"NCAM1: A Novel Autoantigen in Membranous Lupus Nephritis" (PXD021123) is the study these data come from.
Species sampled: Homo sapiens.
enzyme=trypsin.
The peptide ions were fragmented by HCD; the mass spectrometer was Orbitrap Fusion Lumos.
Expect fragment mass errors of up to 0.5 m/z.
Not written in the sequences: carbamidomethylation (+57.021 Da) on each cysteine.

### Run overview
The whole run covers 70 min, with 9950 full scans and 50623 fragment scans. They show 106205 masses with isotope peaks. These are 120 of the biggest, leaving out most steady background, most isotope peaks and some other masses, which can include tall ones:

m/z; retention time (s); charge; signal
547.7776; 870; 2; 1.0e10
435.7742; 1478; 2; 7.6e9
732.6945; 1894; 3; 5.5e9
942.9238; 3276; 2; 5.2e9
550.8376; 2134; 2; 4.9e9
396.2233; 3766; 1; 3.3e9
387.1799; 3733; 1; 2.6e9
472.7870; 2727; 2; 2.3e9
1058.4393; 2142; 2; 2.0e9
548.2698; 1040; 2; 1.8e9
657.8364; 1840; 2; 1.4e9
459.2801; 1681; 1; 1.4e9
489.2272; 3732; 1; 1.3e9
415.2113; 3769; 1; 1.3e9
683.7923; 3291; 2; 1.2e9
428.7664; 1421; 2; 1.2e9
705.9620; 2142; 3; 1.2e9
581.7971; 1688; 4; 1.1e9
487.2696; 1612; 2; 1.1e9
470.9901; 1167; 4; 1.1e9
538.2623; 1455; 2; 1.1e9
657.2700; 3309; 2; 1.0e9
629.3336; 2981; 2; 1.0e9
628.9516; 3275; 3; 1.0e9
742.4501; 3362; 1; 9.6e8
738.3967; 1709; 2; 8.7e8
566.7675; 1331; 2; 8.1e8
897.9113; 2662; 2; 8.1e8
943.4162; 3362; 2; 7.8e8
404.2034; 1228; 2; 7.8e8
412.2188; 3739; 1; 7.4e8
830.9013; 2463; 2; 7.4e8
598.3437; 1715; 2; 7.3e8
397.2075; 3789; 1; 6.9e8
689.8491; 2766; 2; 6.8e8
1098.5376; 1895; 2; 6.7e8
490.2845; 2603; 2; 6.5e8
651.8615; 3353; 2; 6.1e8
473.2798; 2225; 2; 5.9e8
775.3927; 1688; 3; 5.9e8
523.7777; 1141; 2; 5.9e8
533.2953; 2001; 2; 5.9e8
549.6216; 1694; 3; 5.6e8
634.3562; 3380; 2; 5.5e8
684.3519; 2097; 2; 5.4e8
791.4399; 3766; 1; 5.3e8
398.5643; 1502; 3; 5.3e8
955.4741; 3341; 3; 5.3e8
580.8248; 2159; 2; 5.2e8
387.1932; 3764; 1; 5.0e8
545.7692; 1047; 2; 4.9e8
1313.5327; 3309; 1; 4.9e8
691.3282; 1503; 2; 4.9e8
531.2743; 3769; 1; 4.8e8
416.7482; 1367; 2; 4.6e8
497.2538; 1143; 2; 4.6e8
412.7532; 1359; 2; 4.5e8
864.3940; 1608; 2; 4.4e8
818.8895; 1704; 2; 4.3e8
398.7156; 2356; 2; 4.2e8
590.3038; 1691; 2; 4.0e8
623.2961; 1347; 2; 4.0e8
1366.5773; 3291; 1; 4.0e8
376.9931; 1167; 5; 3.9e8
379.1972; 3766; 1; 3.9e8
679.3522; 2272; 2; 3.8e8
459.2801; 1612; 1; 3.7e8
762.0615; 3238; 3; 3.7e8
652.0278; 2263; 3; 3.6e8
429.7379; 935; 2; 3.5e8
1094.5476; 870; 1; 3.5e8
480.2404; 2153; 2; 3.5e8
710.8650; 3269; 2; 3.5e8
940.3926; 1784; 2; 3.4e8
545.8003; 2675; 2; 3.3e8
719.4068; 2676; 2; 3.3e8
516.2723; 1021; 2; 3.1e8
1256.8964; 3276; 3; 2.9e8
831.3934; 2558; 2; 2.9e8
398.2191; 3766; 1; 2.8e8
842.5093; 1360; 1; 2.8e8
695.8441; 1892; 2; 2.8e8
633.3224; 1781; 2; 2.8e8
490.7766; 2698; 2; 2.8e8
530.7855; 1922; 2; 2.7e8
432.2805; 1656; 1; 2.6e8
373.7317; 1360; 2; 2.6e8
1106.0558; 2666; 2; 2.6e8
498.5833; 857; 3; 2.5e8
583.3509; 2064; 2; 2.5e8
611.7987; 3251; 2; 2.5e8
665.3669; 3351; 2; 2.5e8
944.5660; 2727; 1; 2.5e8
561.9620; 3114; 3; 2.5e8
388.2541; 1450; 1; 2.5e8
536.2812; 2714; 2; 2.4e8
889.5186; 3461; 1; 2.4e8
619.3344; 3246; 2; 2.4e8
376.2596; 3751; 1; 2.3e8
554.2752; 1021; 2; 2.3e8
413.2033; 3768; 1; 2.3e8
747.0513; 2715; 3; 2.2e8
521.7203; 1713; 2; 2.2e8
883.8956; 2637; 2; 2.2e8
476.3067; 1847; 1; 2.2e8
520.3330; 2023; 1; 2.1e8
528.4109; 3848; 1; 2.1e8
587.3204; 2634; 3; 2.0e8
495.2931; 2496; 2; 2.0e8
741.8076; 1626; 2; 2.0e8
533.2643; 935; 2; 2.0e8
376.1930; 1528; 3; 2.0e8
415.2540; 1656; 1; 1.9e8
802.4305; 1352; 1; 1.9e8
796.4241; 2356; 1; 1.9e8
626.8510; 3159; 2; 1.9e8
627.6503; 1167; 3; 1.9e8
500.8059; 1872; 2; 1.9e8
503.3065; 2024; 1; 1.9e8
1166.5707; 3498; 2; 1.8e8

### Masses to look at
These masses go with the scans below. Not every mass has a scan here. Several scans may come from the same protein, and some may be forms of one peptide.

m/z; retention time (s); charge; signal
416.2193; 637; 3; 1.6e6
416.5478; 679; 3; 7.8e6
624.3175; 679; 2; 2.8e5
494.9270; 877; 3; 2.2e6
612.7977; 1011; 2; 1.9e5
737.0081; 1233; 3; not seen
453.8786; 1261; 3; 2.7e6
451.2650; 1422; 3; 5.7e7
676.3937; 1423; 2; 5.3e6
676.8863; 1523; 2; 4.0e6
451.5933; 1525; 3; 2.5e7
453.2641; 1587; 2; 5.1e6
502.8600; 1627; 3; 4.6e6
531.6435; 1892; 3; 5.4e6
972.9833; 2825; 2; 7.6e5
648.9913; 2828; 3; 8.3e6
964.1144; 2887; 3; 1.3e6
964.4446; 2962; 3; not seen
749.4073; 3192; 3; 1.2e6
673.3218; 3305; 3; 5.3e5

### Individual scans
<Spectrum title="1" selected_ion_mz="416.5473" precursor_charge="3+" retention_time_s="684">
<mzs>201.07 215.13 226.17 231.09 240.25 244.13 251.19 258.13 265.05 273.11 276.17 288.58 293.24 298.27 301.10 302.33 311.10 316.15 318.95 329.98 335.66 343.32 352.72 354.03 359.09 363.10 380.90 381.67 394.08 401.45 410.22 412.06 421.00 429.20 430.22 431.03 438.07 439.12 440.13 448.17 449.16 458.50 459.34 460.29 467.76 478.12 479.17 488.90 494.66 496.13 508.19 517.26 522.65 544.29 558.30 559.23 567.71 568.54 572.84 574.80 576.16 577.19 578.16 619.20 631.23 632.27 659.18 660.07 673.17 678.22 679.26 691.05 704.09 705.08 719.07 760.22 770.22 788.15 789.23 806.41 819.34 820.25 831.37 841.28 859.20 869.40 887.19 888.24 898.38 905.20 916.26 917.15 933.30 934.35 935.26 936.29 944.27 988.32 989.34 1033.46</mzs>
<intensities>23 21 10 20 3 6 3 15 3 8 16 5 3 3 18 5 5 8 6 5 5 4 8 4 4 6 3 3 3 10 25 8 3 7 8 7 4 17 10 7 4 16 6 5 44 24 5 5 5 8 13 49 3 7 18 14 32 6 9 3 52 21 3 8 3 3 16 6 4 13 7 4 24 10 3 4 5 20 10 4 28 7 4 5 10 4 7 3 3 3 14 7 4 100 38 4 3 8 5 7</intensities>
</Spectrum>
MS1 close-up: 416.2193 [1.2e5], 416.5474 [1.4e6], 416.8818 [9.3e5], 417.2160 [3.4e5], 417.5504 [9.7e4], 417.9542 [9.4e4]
Candidate peptides: {"ITVDDKHYQ[Deamidated]K": 0.98}
From: Alpha-S2-casein (CSN1S2, P02663, Bos taurus), a common contaminant
Matched peaks:
934.35 y7
576.16 y4
517.26 y8(2+)
467.76 y7(2+)
935.26 y7+i
567.71 y9(2+)
819.34 y6
410.22 y6(2+)
577.19 y4+i
215.13 b2
558.30 y4-H2O
439.12 y3
276.17 y2
258.13 y2-H2O
508.19 y8-H2O(2+)
352.72 y5(2+)
1033.46 y8
429.20 b4
820.25 y6+i
544.29 b5

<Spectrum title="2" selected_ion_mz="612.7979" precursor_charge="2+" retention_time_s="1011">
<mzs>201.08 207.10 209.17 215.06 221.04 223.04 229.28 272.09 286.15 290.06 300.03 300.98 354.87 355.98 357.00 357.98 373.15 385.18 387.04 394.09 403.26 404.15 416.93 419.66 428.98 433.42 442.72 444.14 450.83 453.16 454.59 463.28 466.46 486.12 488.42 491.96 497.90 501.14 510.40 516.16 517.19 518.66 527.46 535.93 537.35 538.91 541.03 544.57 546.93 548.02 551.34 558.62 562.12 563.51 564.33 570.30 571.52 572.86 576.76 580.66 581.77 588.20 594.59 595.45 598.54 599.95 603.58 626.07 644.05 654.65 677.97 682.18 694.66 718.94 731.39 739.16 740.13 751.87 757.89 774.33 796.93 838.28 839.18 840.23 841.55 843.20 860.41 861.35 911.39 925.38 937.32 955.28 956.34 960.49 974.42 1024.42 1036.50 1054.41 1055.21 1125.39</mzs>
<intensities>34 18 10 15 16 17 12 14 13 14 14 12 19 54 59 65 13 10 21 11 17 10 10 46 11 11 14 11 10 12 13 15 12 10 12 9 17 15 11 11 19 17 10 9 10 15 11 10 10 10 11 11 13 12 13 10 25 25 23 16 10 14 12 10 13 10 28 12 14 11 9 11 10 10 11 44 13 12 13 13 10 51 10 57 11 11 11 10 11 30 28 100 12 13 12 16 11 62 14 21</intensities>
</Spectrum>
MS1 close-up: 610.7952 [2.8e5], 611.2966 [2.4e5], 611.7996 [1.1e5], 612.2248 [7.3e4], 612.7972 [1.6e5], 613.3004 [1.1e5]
Candidate peptides: {"VAVDTGTQYN[Deamidated]R": 0.98}
From: Nuclear receptor-interacting protein 2 (NRIP2, Q9BQI9)
Matched peaks:
955.28 y8
1054.41 y9
840.23 y7
739.16 y6
937.32 y8-H2O
603.58 precursor-H2O(2+)
1125.39 y10
290.06 y2
740.13 y6+i
956.34 y8+i
453.16 y3
682.18 y5
486.12 b5
385.18 b4

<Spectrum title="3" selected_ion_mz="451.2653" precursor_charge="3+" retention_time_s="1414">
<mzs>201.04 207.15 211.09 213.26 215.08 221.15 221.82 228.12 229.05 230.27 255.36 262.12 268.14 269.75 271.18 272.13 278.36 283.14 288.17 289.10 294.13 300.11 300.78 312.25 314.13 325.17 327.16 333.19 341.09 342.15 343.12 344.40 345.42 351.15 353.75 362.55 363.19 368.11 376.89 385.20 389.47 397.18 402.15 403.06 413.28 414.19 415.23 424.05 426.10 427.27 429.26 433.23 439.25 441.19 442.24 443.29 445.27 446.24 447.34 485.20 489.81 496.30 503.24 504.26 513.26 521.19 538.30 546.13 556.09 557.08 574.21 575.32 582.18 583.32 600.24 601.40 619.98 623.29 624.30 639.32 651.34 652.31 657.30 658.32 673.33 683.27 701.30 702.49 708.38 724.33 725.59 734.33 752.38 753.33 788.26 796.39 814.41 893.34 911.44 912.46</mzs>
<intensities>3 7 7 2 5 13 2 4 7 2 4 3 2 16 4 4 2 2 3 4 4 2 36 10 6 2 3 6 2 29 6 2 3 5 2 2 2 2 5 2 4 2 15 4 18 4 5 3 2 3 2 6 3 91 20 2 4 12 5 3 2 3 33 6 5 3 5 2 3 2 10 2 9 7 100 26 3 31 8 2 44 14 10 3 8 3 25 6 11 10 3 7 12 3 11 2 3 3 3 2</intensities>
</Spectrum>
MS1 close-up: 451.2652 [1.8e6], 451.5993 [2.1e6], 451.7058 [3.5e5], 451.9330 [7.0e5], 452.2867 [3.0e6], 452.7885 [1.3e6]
Candidate peptides: {"RNAVPITPTLNR": 0.99}
From: Alpha-S2-casein (CSN1S2, P02663, Bos taurus), a common contaminant
Matched peaks:
600.24 y5
441.19 b4
651.34 b6
300.78 y5(2+)
503.24 y4
342.15 b3
601.40 y5+i
701.30 y6
442.24 b4+i
269.75 b5(2+)
402.15 y3
652.31 b6+i
221.15 b4(2+)
752.38 b7
582.18 y5-H2O
314.13 a3
504.26 y4+i
702.49 y6+i
351.15 y6(2+)
538.30 b5
289.10 y2
403.06 y3+i
911.44 y8
814.41 y7
753.33 b7+i
485.20 y4-H2O
912.46 y8+i

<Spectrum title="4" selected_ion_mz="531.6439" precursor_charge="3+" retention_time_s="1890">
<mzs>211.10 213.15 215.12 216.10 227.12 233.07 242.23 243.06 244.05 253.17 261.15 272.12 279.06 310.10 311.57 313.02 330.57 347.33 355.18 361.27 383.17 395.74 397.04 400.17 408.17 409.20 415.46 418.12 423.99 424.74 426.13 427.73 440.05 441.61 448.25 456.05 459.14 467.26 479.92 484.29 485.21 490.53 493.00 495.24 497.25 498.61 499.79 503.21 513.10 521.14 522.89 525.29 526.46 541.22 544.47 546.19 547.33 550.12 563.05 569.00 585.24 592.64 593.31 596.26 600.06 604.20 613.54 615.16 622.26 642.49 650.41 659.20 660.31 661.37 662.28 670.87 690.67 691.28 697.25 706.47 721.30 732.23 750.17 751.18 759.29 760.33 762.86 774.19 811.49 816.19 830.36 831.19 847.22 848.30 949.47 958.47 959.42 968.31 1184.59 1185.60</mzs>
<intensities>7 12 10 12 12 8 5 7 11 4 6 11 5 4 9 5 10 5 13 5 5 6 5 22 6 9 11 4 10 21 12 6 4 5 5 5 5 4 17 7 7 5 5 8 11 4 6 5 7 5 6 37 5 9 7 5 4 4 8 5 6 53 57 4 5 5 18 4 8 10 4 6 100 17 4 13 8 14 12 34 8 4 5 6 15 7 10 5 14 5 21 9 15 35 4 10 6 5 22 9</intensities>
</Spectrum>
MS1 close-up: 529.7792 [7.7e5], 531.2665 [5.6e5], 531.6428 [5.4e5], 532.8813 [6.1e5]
Candidate peptides: {"VLPVPQ[Deamidated]KAVPYPQR": 0.95}
From: Beta-casein (CSN2, P02666, Bos taurus), a common contaminant
Matched peaks:
660.31 y5
593.31 y10(2+)
525.29 precursor-H2O(3+)
1184.59 y10
400.17 y3
830.36 y7
479.92 y8(2+)
661.37 y5+i
759.29 y6
691.28 y12(2+)
213.15 b2
330.57 y5(2+)
642.49 y11(2+)
958.47 y8
1185.60 y10+i
409.20 b4
831.19 y7+i
760.33 y6+i
959.42 y8+i
546.19 y4-NH3
383.17 y3-NH3
310.10 b3
467.26 b9(2+)

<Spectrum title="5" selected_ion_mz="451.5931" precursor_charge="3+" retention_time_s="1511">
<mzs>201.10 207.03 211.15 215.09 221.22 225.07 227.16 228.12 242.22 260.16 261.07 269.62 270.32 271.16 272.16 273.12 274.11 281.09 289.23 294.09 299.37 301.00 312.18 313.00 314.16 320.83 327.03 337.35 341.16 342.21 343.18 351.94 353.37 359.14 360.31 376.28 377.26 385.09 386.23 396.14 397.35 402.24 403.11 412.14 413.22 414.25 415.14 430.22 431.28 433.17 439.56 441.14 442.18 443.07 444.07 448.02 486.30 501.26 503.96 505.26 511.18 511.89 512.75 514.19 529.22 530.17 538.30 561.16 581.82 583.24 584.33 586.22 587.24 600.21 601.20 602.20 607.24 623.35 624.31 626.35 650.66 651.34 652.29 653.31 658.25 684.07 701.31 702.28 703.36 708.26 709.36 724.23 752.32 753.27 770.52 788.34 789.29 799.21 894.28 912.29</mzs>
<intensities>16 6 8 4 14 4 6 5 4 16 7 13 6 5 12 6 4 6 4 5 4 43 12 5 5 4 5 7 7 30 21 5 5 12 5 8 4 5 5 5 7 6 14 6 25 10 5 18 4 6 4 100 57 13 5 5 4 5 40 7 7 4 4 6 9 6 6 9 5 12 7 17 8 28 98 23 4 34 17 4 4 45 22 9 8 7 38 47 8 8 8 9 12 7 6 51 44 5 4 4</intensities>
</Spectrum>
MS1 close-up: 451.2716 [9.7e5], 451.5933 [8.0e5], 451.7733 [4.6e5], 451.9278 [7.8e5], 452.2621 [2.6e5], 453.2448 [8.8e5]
Against scan 3, this peptide measures about 0.98 Da heavier. Recurring here: scan 3's b3, b4, b4(2+), b5, b5(2+), b6, b7 and y5(2+).
Candidate peptides: {"RNAVPITPTLN[Deamidated]R": 0.85, "none of these": 0.15}
From: Alpha-S2-casein (CSN1S2, P02663, Bos taurus), a common contaminant
Matched peaks:
441.14 b4
601.20 y5
702.28 y6
651.34 b6
301.00 y5(2+)
342.21 b3
602.20 y5+i
652.29 b6+i
221.22 b4(2+)
403.11 y3
269.62 b5(2+)
752.32 b7
583.24 y5-H2O
703.36 y6+i
753.27 b7+i
538.30 b5

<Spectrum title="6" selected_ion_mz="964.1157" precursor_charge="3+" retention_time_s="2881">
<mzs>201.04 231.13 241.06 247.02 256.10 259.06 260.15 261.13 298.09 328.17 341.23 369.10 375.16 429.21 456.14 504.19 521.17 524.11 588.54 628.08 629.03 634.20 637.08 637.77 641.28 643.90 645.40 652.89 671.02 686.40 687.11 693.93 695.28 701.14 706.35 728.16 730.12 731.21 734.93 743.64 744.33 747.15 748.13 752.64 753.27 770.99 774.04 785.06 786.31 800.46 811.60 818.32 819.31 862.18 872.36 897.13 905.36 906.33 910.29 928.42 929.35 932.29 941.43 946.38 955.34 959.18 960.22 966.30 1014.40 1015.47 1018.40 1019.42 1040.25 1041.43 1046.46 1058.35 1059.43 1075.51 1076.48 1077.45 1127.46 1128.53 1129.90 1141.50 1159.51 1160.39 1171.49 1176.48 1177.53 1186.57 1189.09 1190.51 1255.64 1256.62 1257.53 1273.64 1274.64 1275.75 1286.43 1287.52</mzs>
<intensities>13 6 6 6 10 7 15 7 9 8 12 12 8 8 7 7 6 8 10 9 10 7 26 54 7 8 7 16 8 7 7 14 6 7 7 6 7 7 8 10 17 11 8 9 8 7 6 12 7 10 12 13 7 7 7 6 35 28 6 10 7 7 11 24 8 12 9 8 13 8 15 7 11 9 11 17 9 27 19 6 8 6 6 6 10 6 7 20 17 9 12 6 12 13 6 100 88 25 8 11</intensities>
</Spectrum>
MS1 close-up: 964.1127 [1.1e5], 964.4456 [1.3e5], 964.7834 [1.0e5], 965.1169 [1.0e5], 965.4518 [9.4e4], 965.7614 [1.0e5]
Candidate peptides: {"EESSSGSSHAVMDISLPTGISANEEDLK": 0.99}
From: Complement C5 (C5, P01031)
Matched peaks:
1273.64 y12
1274.64 y12+i
637.77 y12(2+)
905.36 y8
1075.51 y10
1176.48 y11
1076.48 y10+i
1177.53 y11+i
1058.35 b11
652.89 b13(2+)
260.15 y2
1018.40 y9
693.93 y13(2+)
818.32 y7
959.18 b10
747.15 y6
1159.51 y11-NH3
1186.57 y23(2+)
1059.43 b11+i
960.22 b10+i
752.64 b15(2+)
1286.43 b13-H2O
375.16 y3
504.19 y4
259.06 b2
819.31 y7+i
1171.49 b12-H2O
1019.42 y9+i
231.13 a2
241.06 b2-H2O
1160.39 y11-NH3+i

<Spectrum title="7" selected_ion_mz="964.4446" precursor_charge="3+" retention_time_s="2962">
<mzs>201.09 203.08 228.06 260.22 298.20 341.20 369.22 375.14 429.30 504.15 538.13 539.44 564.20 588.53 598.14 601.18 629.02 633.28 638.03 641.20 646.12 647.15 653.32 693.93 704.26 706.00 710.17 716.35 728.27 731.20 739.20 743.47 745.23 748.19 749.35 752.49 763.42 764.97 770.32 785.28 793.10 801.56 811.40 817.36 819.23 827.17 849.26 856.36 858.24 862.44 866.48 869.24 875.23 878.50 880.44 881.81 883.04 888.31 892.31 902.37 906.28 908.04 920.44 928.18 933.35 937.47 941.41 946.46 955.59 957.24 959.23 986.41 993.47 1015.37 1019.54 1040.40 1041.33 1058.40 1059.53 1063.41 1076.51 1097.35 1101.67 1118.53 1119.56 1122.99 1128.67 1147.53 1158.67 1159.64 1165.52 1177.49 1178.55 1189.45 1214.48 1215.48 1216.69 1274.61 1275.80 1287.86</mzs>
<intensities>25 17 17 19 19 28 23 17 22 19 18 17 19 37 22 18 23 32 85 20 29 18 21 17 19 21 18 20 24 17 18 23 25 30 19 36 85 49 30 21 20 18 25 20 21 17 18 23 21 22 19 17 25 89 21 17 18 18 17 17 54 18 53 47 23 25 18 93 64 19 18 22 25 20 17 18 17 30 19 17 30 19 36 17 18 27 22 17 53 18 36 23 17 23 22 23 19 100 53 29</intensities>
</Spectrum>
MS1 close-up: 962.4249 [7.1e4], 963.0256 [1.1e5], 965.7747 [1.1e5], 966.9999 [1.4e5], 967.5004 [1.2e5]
Compared with scan 6, this peptide measures about 0.99 Da heavier. Recurring here: that scan's b11, y2, y3, y4 and y12(2+).
Candidate peptides: {"EESSSGSSHAVMDISLPTGISAN[Deamidated]EEDLK": 0.98}
From: Complement C5 (C5, P01031)
Matched peaks:
1274.61 y12
878.50 y26(3+)
638.03 y12(2+)
906.28 y8
1275.80 y12+i
633.28 y5
1058.40 b11
748.19 y6
1076.51 y10
993.47 b20(2+) or y19-H2O(2+)
1177.49 y11
1189.45 b12
819.23 y7
504.15 y4
1059.53 b11+i
260.22 y2
1040.40 b11-H2O
888.31 b9
1019.54 y9
375.14 y3
1178.55 y11+i

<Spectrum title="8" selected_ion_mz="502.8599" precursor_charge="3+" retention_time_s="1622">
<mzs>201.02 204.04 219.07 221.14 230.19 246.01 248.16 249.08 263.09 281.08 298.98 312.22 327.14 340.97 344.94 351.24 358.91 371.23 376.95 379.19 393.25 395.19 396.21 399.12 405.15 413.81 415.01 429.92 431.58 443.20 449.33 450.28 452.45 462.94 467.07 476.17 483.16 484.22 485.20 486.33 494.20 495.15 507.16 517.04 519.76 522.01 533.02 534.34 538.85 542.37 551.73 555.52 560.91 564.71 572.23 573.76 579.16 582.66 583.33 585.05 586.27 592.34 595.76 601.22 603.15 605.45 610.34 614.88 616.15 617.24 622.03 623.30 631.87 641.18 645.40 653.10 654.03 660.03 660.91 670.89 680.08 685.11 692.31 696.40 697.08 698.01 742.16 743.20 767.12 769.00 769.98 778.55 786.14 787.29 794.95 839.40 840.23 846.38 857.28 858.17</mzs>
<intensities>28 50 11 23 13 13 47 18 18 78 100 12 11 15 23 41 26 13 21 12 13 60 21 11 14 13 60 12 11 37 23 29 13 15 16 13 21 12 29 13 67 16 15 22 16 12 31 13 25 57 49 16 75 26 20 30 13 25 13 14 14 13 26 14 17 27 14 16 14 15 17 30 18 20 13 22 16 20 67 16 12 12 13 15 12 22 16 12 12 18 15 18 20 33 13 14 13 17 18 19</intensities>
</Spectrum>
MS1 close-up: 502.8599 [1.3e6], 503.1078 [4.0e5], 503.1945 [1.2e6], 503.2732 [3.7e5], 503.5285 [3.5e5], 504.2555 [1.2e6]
Candidate peptides: no confident match

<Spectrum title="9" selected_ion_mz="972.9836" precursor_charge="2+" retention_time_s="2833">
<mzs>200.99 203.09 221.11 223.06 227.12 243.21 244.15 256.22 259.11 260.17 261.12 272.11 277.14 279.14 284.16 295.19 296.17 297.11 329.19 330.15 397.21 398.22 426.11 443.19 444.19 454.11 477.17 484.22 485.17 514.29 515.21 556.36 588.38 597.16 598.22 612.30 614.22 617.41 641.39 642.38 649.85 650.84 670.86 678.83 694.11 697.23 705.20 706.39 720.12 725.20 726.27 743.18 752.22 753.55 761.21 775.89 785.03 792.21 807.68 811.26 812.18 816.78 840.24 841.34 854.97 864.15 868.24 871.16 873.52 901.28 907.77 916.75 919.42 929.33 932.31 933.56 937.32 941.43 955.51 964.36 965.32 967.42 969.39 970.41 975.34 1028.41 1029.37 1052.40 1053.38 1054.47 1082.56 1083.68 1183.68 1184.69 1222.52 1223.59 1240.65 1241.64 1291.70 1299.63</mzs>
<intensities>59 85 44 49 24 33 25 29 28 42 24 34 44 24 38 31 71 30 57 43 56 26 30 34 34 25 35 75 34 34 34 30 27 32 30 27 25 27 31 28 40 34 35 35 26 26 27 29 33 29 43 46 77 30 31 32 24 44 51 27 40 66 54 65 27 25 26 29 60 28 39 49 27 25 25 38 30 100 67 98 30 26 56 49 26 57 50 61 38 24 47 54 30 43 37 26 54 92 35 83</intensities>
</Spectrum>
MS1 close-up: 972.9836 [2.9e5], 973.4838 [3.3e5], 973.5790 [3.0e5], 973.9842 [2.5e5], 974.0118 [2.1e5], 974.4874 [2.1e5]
Candidate peptides: {"ISIEM[Oxidation]N[Deamidated]GTLEDQLSHLK": 0.95}
From: Alpha-actinin-4 (ACTN4, O43707)
Matched peaks:
484.22 y4
296.17 b3-H2O
200.99 b2
969.39 y8
397.21 y3
1240.65 y11
840.24 y7
1082.56 y9
260.17 y2
443.19 b4
597.16 y5
1183.68 y10
705.20 b6

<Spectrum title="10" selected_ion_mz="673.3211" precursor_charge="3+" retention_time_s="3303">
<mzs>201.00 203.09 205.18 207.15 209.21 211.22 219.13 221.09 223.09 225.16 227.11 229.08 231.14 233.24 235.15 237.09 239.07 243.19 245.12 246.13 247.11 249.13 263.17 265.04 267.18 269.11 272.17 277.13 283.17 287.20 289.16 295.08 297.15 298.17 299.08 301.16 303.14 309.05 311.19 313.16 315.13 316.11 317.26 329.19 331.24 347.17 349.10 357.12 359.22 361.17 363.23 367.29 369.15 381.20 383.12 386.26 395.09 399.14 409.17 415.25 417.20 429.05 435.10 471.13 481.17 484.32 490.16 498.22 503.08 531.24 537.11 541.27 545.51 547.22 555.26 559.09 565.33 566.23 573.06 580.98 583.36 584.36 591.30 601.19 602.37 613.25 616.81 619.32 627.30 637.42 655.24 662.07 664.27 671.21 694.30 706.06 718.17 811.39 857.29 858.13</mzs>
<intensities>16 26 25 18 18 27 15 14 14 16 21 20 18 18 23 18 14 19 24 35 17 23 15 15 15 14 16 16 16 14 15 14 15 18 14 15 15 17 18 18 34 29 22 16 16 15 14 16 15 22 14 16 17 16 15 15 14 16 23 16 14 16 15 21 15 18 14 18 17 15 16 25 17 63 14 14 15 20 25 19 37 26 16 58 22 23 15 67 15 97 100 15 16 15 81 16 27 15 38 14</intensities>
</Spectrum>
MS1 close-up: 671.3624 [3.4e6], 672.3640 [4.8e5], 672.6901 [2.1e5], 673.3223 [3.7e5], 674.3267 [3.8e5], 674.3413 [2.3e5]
Candidate peptides: {"TPVVSSFLDNTYFGEDAR": 0.99}
From: Secretory phospholipase A2 receptor (PLA2R1, Q13018)
Matched peaks:
694.30 y6
547.22 y5
857.29 y7
246.13 y2
361.17 y3
298.17 b3
484.32 b5
811.39 y14(2+)
858.13 y7+i
490.16 y4

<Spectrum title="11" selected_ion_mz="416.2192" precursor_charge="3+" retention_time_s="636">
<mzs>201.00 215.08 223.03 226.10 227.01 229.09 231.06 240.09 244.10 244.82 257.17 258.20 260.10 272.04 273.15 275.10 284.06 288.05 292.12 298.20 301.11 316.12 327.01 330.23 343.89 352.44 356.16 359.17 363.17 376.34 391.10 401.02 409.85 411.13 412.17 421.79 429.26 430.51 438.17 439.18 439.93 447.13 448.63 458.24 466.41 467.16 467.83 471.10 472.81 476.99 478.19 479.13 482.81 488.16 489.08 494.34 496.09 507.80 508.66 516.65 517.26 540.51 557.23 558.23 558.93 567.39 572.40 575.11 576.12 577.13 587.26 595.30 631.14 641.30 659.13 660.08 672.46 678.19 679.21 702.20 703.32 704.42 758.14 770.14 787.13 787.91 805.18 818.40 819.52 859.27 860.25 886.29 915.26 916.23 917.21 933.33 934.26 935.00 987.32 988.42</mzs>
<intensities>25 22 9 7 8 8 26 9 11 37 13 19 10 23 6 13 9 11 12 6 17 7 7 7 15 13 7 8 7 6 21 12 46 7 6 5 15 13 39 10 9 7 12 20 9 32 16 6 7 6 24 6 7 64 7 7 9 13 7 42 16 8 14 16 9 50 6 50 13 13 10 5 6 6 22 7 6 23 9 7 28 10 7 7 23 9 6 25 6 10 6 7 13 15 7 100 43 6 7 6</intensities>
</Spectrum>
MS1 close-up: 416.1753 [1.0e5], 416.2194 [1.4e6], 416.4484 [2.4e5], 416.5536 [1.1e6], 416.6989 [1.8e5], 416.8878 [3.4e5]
Relative to scan 1, the neutral mass is about 0.98 Da lighter. Shared peaks include scan 1's b2, b4, y5(2+), y6(2+) and y9(2+).
Candidate peptides: {"ITVDDKHYQK": 0.99}
From: Alpha-S2-casein (CSN1S2, P02663, Bos taurus), a common contaminant
Matched peaks:
933.33 y7
567.39 y9(2+)
575.11 y4
409.85 y6(2+)
934.26 y7+i
516.65 y8(2+)
438.17 y3
467.16 y7(2+)
703.32 y5
818.40 y6
215.08 b2
558.23 y4-NH3 or y9-H2O(2+)
429.26 b4
557.23 y4-H2O
275.10 y2
352.44 y5(2+)
576.12 y4+i
288.05 y4(2+)
439.18 y3+i
704.42 y5+i
411.13 b4-H2O
819.52 y6+i

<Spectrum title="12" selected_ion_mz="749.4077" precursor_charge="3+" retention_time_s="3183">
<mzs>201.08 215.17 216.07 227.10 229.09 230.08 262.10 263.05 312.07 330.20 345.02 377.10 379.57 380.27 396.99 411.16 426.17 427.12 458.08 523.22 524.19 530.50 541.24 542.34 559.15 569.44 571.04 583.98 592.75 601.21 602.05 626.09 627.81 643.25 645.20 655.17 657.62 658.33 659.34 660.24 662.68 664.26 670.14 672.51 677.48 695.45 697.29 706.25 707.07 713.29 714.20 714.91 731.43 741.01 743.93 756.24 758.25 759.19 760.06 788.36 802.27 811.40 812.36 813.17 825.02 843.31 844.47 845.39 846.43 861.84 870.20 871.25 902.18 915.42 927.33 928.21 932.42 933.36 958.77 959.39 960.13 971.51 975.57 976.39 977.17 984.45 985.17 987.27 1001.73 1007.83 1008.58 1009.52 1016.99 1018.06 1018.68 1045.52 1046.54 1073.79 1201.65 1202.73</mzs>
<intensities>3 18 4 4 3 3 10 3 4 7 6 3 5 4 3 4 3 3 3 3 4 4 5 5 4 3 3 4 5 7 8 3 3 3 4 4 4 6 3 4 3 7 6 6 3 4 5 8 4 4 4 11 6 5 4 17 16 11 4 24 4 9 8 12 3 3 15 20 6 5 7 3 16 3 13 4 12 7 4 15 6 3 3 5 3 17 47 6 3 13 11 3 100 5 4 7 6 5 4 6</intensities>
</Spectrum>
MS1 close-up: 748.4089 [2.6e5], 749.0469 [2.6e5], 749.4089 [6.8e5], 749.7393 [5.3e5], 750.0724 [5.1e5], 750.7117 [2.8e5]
Candidate peptides: {"RDVSLGGCSLN[Deamidated]KPPFLMLLK": 0.35, "none of these": 0.65}
From: Laminin subunit alpha-3 (LAMA3, Q16787), if the peptide is right
Matched peaks:
985.17 b18-H2O(2+)
845.39 b8
844.47 y7-NH3
932.42 b9
933.36 b9+i
846.43 b8+i
1201.65 y10

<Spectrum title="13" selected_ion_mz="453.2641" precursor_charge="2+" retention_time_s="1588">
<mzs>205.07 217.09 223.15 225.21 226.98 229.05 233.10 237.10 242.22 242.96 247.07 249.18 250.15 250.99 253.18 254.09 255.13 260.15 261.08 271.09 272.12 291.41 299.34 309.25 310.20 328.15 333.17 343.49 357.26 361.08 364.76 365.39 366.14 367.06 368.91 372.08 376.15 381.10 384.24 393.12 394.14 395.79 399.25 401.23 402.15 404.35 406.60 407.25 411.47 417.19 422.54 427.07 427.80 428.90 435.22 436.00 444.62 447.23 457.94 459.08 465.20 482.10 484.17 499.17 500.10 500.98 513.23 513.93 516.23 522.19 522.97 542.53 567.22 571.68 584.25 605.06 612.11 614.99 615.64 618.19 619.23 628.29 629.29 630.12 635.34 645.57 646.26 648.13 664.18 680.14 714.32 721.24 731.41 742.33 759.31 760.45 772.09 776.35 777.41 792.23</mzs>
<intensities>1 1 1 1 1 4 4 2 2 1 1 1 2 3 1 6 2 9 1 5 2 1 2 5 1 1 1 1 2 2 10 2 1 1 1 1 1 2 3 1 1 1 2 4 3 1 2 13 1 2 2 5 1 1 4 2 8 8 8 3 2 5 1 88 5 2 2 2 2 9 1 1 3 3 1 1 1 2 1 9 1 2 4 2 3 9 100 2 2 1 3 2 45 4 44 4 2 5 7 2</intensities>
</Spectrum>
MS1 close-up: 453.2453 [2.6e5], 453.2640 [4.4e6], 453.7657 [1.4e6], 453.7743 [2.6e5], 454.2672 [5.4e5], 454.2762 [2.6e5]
Candidate peptides: {"RNLDFLK": 0.98}
From: Plexin domain-containing protein 2 (PLXDC2, Q6UX71)
Matched peaks:
646.26 b5
499.17 b4
731.41 a6 or y6-H2O
759.31 b6
407.25 y3
522.19 y4
260.15 y2
618.19 y5-NH3 or a5
254.09 b2-NH3
482.10 b4-NH3
271.09 b2
500.10 b4+i
629.29 b5-NH3
760.45 b6+i
742.33 b6-NH3
635.34 y5
384.24 b3
242.22 y2-H2O
630.12 b5-NH3+i

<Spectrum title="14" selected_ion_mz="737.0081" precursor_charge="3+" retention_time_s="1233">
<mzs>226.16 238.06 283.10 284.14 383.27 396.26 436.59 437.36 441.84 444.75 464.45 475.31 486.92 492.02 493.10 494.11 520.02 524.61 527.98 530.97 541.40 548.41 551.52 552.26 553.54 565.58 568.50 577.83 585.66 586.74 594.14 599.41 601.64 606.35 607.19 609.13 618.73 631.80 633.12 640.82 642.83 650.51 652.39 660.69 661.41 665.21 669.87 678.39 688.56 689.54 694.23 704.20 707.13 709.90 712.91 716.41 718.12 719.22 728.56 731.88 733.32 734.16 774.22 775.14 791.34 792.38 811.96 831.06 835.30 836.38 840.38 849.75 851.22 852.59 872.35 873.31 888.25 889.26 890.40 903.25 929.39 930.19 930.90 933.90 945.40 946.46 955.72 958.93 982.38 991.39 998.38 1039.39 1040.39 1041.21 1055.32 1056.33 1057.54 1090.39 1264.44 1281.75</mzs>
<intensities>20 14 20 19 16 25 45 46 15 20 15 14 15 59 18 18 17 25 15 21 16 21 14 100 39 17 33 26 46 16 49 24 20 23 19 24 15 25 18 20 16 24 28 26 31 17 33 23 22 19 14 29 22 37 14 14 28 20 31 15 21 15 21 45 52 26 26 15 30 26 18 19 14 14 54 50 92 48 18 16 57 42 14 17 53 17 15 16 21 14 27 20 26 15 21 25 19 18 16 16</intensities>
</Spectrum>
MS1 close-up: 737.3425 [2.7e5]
Candidate peptides: {"RGPP[Oxidation]GAP[Oxidation]GEMGPQGPP[Oxidation]GEP[Oxidation]GFR": 0.60, "RGPP[Oxidation]GAPGEM[Oxidation]GPQGPP[Oxidation]GEP[Oxidation]GFR": 0.05, "none of these": 0.35}
From: Collagen alpha-2(IV) chain (COL4A2, P08572), if the peptide is right
Matched peaks for the leading candidate:
552.26 b6
888.25 y8
945.40 y9
791.34 y7
889.26 y8+i
585.66 y11(2+)
709.90 b15(2+)
568.50 b12(2+)
661.41 b14(2+)
998.38 y20(2+)
792.38 y7+i
396.26 y7(2+) or a4
678.39 y6
982.38 b10
1039.39 b11
665.21 b7
946.46 y9+i

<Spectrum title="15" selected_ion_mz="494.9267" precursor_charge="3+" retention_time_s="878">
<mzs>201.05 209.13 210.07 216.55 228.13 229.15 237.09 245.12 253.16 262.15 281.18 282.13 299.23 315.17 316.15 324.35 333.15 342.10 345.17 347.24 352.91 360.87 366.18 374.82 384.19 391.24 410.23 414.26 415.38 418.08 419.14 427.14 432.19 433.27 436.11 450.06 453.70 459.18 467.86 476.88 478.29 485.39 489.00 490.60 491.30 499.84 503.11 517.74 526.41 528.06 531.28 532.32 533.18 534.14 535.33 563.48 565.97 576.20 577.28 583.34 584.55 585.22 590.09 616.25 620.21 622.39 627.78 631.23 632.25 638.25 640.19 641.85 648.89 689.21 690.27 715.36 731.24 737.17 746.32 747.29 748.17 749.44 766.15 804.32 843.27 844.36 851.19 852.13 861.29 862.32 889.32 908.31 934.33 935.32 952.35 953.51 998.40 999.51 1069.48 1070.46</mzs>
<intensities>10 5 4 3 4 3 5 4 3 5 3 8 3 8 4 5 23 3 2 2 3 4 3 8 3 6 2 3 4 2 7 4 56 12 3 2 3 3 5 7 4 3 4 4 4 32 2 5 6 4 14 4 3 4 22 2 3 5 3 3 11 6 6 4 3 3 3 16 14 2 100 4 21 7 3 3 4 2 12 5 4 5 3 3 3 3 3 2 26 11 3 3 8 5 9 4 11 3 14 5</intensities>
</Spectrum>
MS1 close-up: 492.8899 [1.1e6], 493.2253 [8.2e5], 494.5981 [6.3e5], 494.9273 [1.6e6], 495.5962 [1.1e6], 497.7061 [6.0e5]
Candidate peptides: {"SVQVAHDNTVVASR": 0.99}
From: Secretory phospholipase A2 receptor (PLA2R1, Q13018)
Matched peaks:
640.19 y12-H2O(2+) or y12-NH3(2+)
432.19 y4
499.84 y9(2+)
861.29 y8
333.15 y3
535.33 y10(2+)
648.89 y12(2+)
531.28 y5
632.25 y6
1069.48 y10
746.32 y7
433.27 y4+i
862.32 y8+i
584.55 y11(2+)
998.40 y9
952.35 b9
262.15 y2
747.29 y7+i
1070.46 y10+i
532.32 y5+i
953.51 b9+i
999.51 y9+i

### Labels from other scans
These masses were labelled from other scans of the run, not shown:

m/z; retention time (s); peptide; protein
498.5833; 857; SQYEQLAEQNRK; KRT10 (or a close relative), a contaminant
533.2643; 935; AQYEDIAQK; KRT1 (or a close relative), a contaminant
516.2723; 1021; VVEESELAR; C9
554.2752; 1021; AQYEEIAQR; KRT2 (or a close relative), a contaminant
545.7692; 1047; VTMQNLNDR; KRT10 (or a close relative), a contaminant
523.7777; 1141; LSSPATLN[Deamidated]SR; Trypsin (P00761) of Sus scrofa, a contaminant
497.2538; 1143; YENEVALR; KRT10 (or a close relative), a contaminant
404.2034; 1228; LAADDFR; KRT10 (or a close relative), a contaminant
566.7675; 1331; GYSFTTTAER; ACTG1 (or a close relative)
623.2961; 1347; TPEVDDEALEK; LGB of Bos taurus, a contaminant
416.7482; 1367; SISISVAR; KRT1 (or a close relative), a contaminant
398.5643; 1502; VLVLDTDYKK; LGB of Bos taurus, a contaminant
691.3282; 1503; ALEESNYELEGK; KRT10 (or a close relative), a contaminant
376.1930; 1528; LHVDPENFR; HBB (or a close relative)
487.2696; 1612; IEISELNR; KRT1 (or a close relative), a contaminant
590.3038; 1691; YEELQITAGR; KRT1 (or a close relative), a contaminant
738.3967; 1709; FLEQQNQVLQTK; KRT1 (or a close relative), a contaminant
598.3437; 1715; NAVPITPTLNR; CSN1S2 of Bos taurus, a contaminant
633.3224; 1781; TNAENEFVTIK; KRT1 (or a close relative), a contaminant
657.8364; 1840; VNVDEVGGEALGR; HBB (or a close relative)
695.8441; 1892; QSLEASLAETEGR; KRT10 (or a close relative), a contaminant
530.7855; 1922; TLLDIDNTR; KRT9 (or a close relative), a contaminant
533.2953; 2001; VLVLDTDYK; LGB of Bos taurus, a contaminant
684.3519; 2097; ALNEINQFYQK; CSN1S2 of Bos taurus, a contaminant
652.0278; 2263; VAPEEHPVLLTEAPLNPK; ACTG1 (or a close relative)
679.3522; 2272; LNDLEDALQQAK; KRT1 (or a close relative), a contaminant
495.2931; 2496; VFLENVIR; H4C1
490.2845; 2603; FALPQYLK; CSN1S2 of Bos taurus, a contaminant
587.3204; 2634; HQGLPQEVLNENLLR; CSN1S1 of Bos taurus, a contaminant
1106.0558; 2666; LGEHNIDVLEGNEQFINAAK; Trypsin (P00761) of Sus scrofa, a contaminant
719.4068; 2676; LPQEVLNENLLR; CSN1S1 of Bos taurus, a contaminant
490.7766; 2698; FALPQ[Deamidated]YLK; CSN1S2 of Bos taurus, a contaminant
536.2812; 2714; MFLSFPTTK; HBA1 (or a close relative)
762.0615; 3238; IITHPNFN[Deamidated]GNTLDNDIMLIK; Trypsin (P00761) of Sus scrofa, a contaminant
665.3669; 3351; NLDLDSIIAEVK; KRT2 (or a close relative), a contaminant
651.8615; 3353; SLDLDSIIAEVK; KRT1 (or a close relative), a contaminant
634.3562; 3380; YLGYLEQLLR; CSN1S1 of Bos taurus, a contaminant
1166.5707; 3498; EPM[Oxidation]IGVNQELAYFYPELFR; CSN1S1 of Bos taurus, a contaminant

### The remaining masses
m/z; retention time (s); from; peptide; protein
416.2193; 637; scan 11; ITVDDKHYQK; CSN1S2 of Bos taurus, a contaminant
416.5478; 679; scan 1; ITVDDKHYQ[Deamidated]K; CSN1S2 of Bos taurus, a contaminant
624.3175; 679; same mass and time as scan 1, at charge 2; ITVDDKHYQ[Deamidated]K; CSN1S2 of Bos taurus, a contaminant
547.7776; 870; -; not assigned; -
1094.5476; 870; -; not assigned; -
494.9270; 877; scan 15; SVQVAHDNTVVASR; PLA2R1
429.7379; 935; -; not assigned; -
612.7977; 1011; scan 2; VAVDTGTQYN[Deamidated]R; NRIP2
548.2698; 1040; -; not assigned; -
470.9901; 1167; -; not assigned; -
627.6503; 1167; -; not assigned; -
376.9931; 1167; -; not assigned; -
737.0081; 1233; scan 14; RGPP[Oxidation]GAP[Oxidation]GEMGPQGPP[Oxidation]GEP[Oxidation]GFR (uncertain); COL4A2, if the peptide is right
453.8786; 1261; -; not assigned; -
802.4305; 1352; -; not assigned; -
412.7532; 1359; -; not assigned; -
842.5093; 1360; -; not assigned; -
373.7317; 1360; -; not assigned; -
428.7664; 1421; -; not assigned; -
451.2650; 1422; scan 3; RNAVPITPTLNR; CSN1S2 of Bos taurus, a contaminant
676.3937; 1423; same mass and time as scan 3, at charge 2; RNAVPITPTLNR; CSN1S2 of Bos taurus, a contaminant
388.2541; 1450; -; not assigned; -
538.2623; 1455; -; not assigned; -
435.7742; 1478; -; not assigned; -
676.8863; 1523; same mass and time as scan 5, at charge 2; RNAVPITPTLN[Deamidated]R; CSN1S2 of Bos taurus, a contaminant
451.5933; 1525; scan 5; RNAVPITPTLN[Deamidated]R; CSN1S2 of Bos taurus, a contaminant
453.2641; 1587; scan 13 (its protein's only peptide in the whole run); RNLDFLK; PLXDC2 (rests on one peptide)
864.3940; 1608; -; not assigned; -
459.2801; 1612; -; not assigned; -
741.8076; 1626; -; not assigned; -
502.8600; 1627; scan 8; not assigned; -
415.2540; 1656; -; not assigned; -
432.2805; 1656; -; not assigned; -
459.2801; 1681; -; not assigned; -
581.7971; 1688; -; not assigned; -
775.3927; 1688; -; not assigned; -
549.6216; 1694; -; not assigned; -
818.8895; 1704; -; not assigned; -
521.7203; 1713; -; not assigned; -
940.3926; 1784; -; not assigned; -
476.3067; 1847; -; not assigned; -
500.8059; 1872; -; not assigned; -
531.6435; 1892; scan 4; VLPVPQ[Deamidated]KAVPYPQR; CSN2 of Bos taurus, a contaminant
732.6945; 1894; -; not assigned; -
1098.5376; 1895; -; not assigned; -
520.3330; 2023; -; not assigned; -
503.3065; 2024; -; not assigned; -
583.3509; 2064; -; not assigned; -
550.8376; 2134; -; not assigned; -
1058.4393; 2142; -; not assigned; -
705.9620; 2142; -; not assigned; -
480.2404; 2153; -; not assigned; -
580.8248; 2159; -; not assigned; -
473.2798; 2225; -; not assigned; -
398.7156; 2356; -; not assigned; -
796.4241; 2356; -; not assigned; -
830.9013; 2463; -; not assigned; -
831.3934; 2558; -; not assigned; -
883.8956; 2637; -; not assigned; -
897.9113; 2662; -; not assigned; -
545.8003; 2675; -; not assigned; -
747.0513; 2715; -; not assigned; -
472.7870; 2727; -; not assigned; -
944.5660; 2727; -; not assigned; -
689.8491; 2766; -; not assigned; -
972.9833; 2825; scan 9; ISIEM[Oxidation]N[Deamidated]GTLEDQLSHLK; ACTN4
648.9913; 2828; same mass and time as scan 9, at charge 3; ISIEM[Oxidation]N[Deamidated]GTLEDQLSHLK; ACTN4
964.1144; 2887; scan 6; EESSSGSSHAVMDISLPTGISANEEDLK; C5
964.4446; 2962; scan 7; EESSSGSSHAVMDISLPTGISAN[Deamidated]EEDLK; C5
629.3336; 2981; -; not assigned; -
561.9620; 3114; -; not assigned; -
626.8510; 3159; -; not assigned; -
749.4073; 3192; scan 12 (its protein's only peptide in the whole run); RDVSLGGCSLN[Deamidated]KPPFLMLLK (only a guess); LAMA3, if the peptide is right (rests on one peptide)
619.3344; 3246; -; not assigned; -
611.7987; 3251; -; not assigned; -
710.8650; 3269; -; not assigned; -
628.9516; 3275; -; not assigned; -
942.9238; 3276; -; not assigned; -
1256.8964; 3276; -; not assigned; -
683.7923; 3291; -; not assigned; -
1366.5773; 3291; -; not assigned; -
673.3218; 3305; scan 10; TPVVSSFLDNTYFGEDAR; PLA2R1
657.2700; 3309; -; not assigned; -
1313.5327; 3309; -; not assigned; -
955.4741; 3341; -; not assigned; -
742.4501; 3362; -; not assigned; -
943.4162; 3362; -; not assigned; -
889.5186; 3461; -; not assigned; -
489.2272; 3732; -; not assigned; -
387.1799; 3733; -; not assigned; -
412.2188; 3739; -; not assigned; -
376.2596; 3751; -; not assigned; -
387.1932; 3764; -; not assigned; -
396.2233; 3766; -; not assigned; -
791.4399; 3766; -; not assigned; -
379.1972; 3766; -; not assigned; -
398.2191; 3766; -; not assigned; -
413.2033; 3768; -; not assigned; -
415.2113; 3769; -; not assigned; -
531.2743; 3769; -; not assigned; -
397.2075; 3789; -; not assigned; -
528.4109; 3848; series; probably a PEG-type polymer or detergent, in a series 44.026 Da apart in neutral mass; -

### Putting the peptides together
- Scans 1, 3, 5 and 11: 2 peptides of Alpha-S2-casein (CSN1S2, P02663, Bos taurus), a common contaminant. These scans cover residues 86-95 and 129-140 of its 222 residues.
- Scans 10 and 15: 2 peptides of Secretory phospholipase A2 receptor (PLA2R1, Q13018). These scans cover residues 129-142 and 755-772 of its 1463 residues.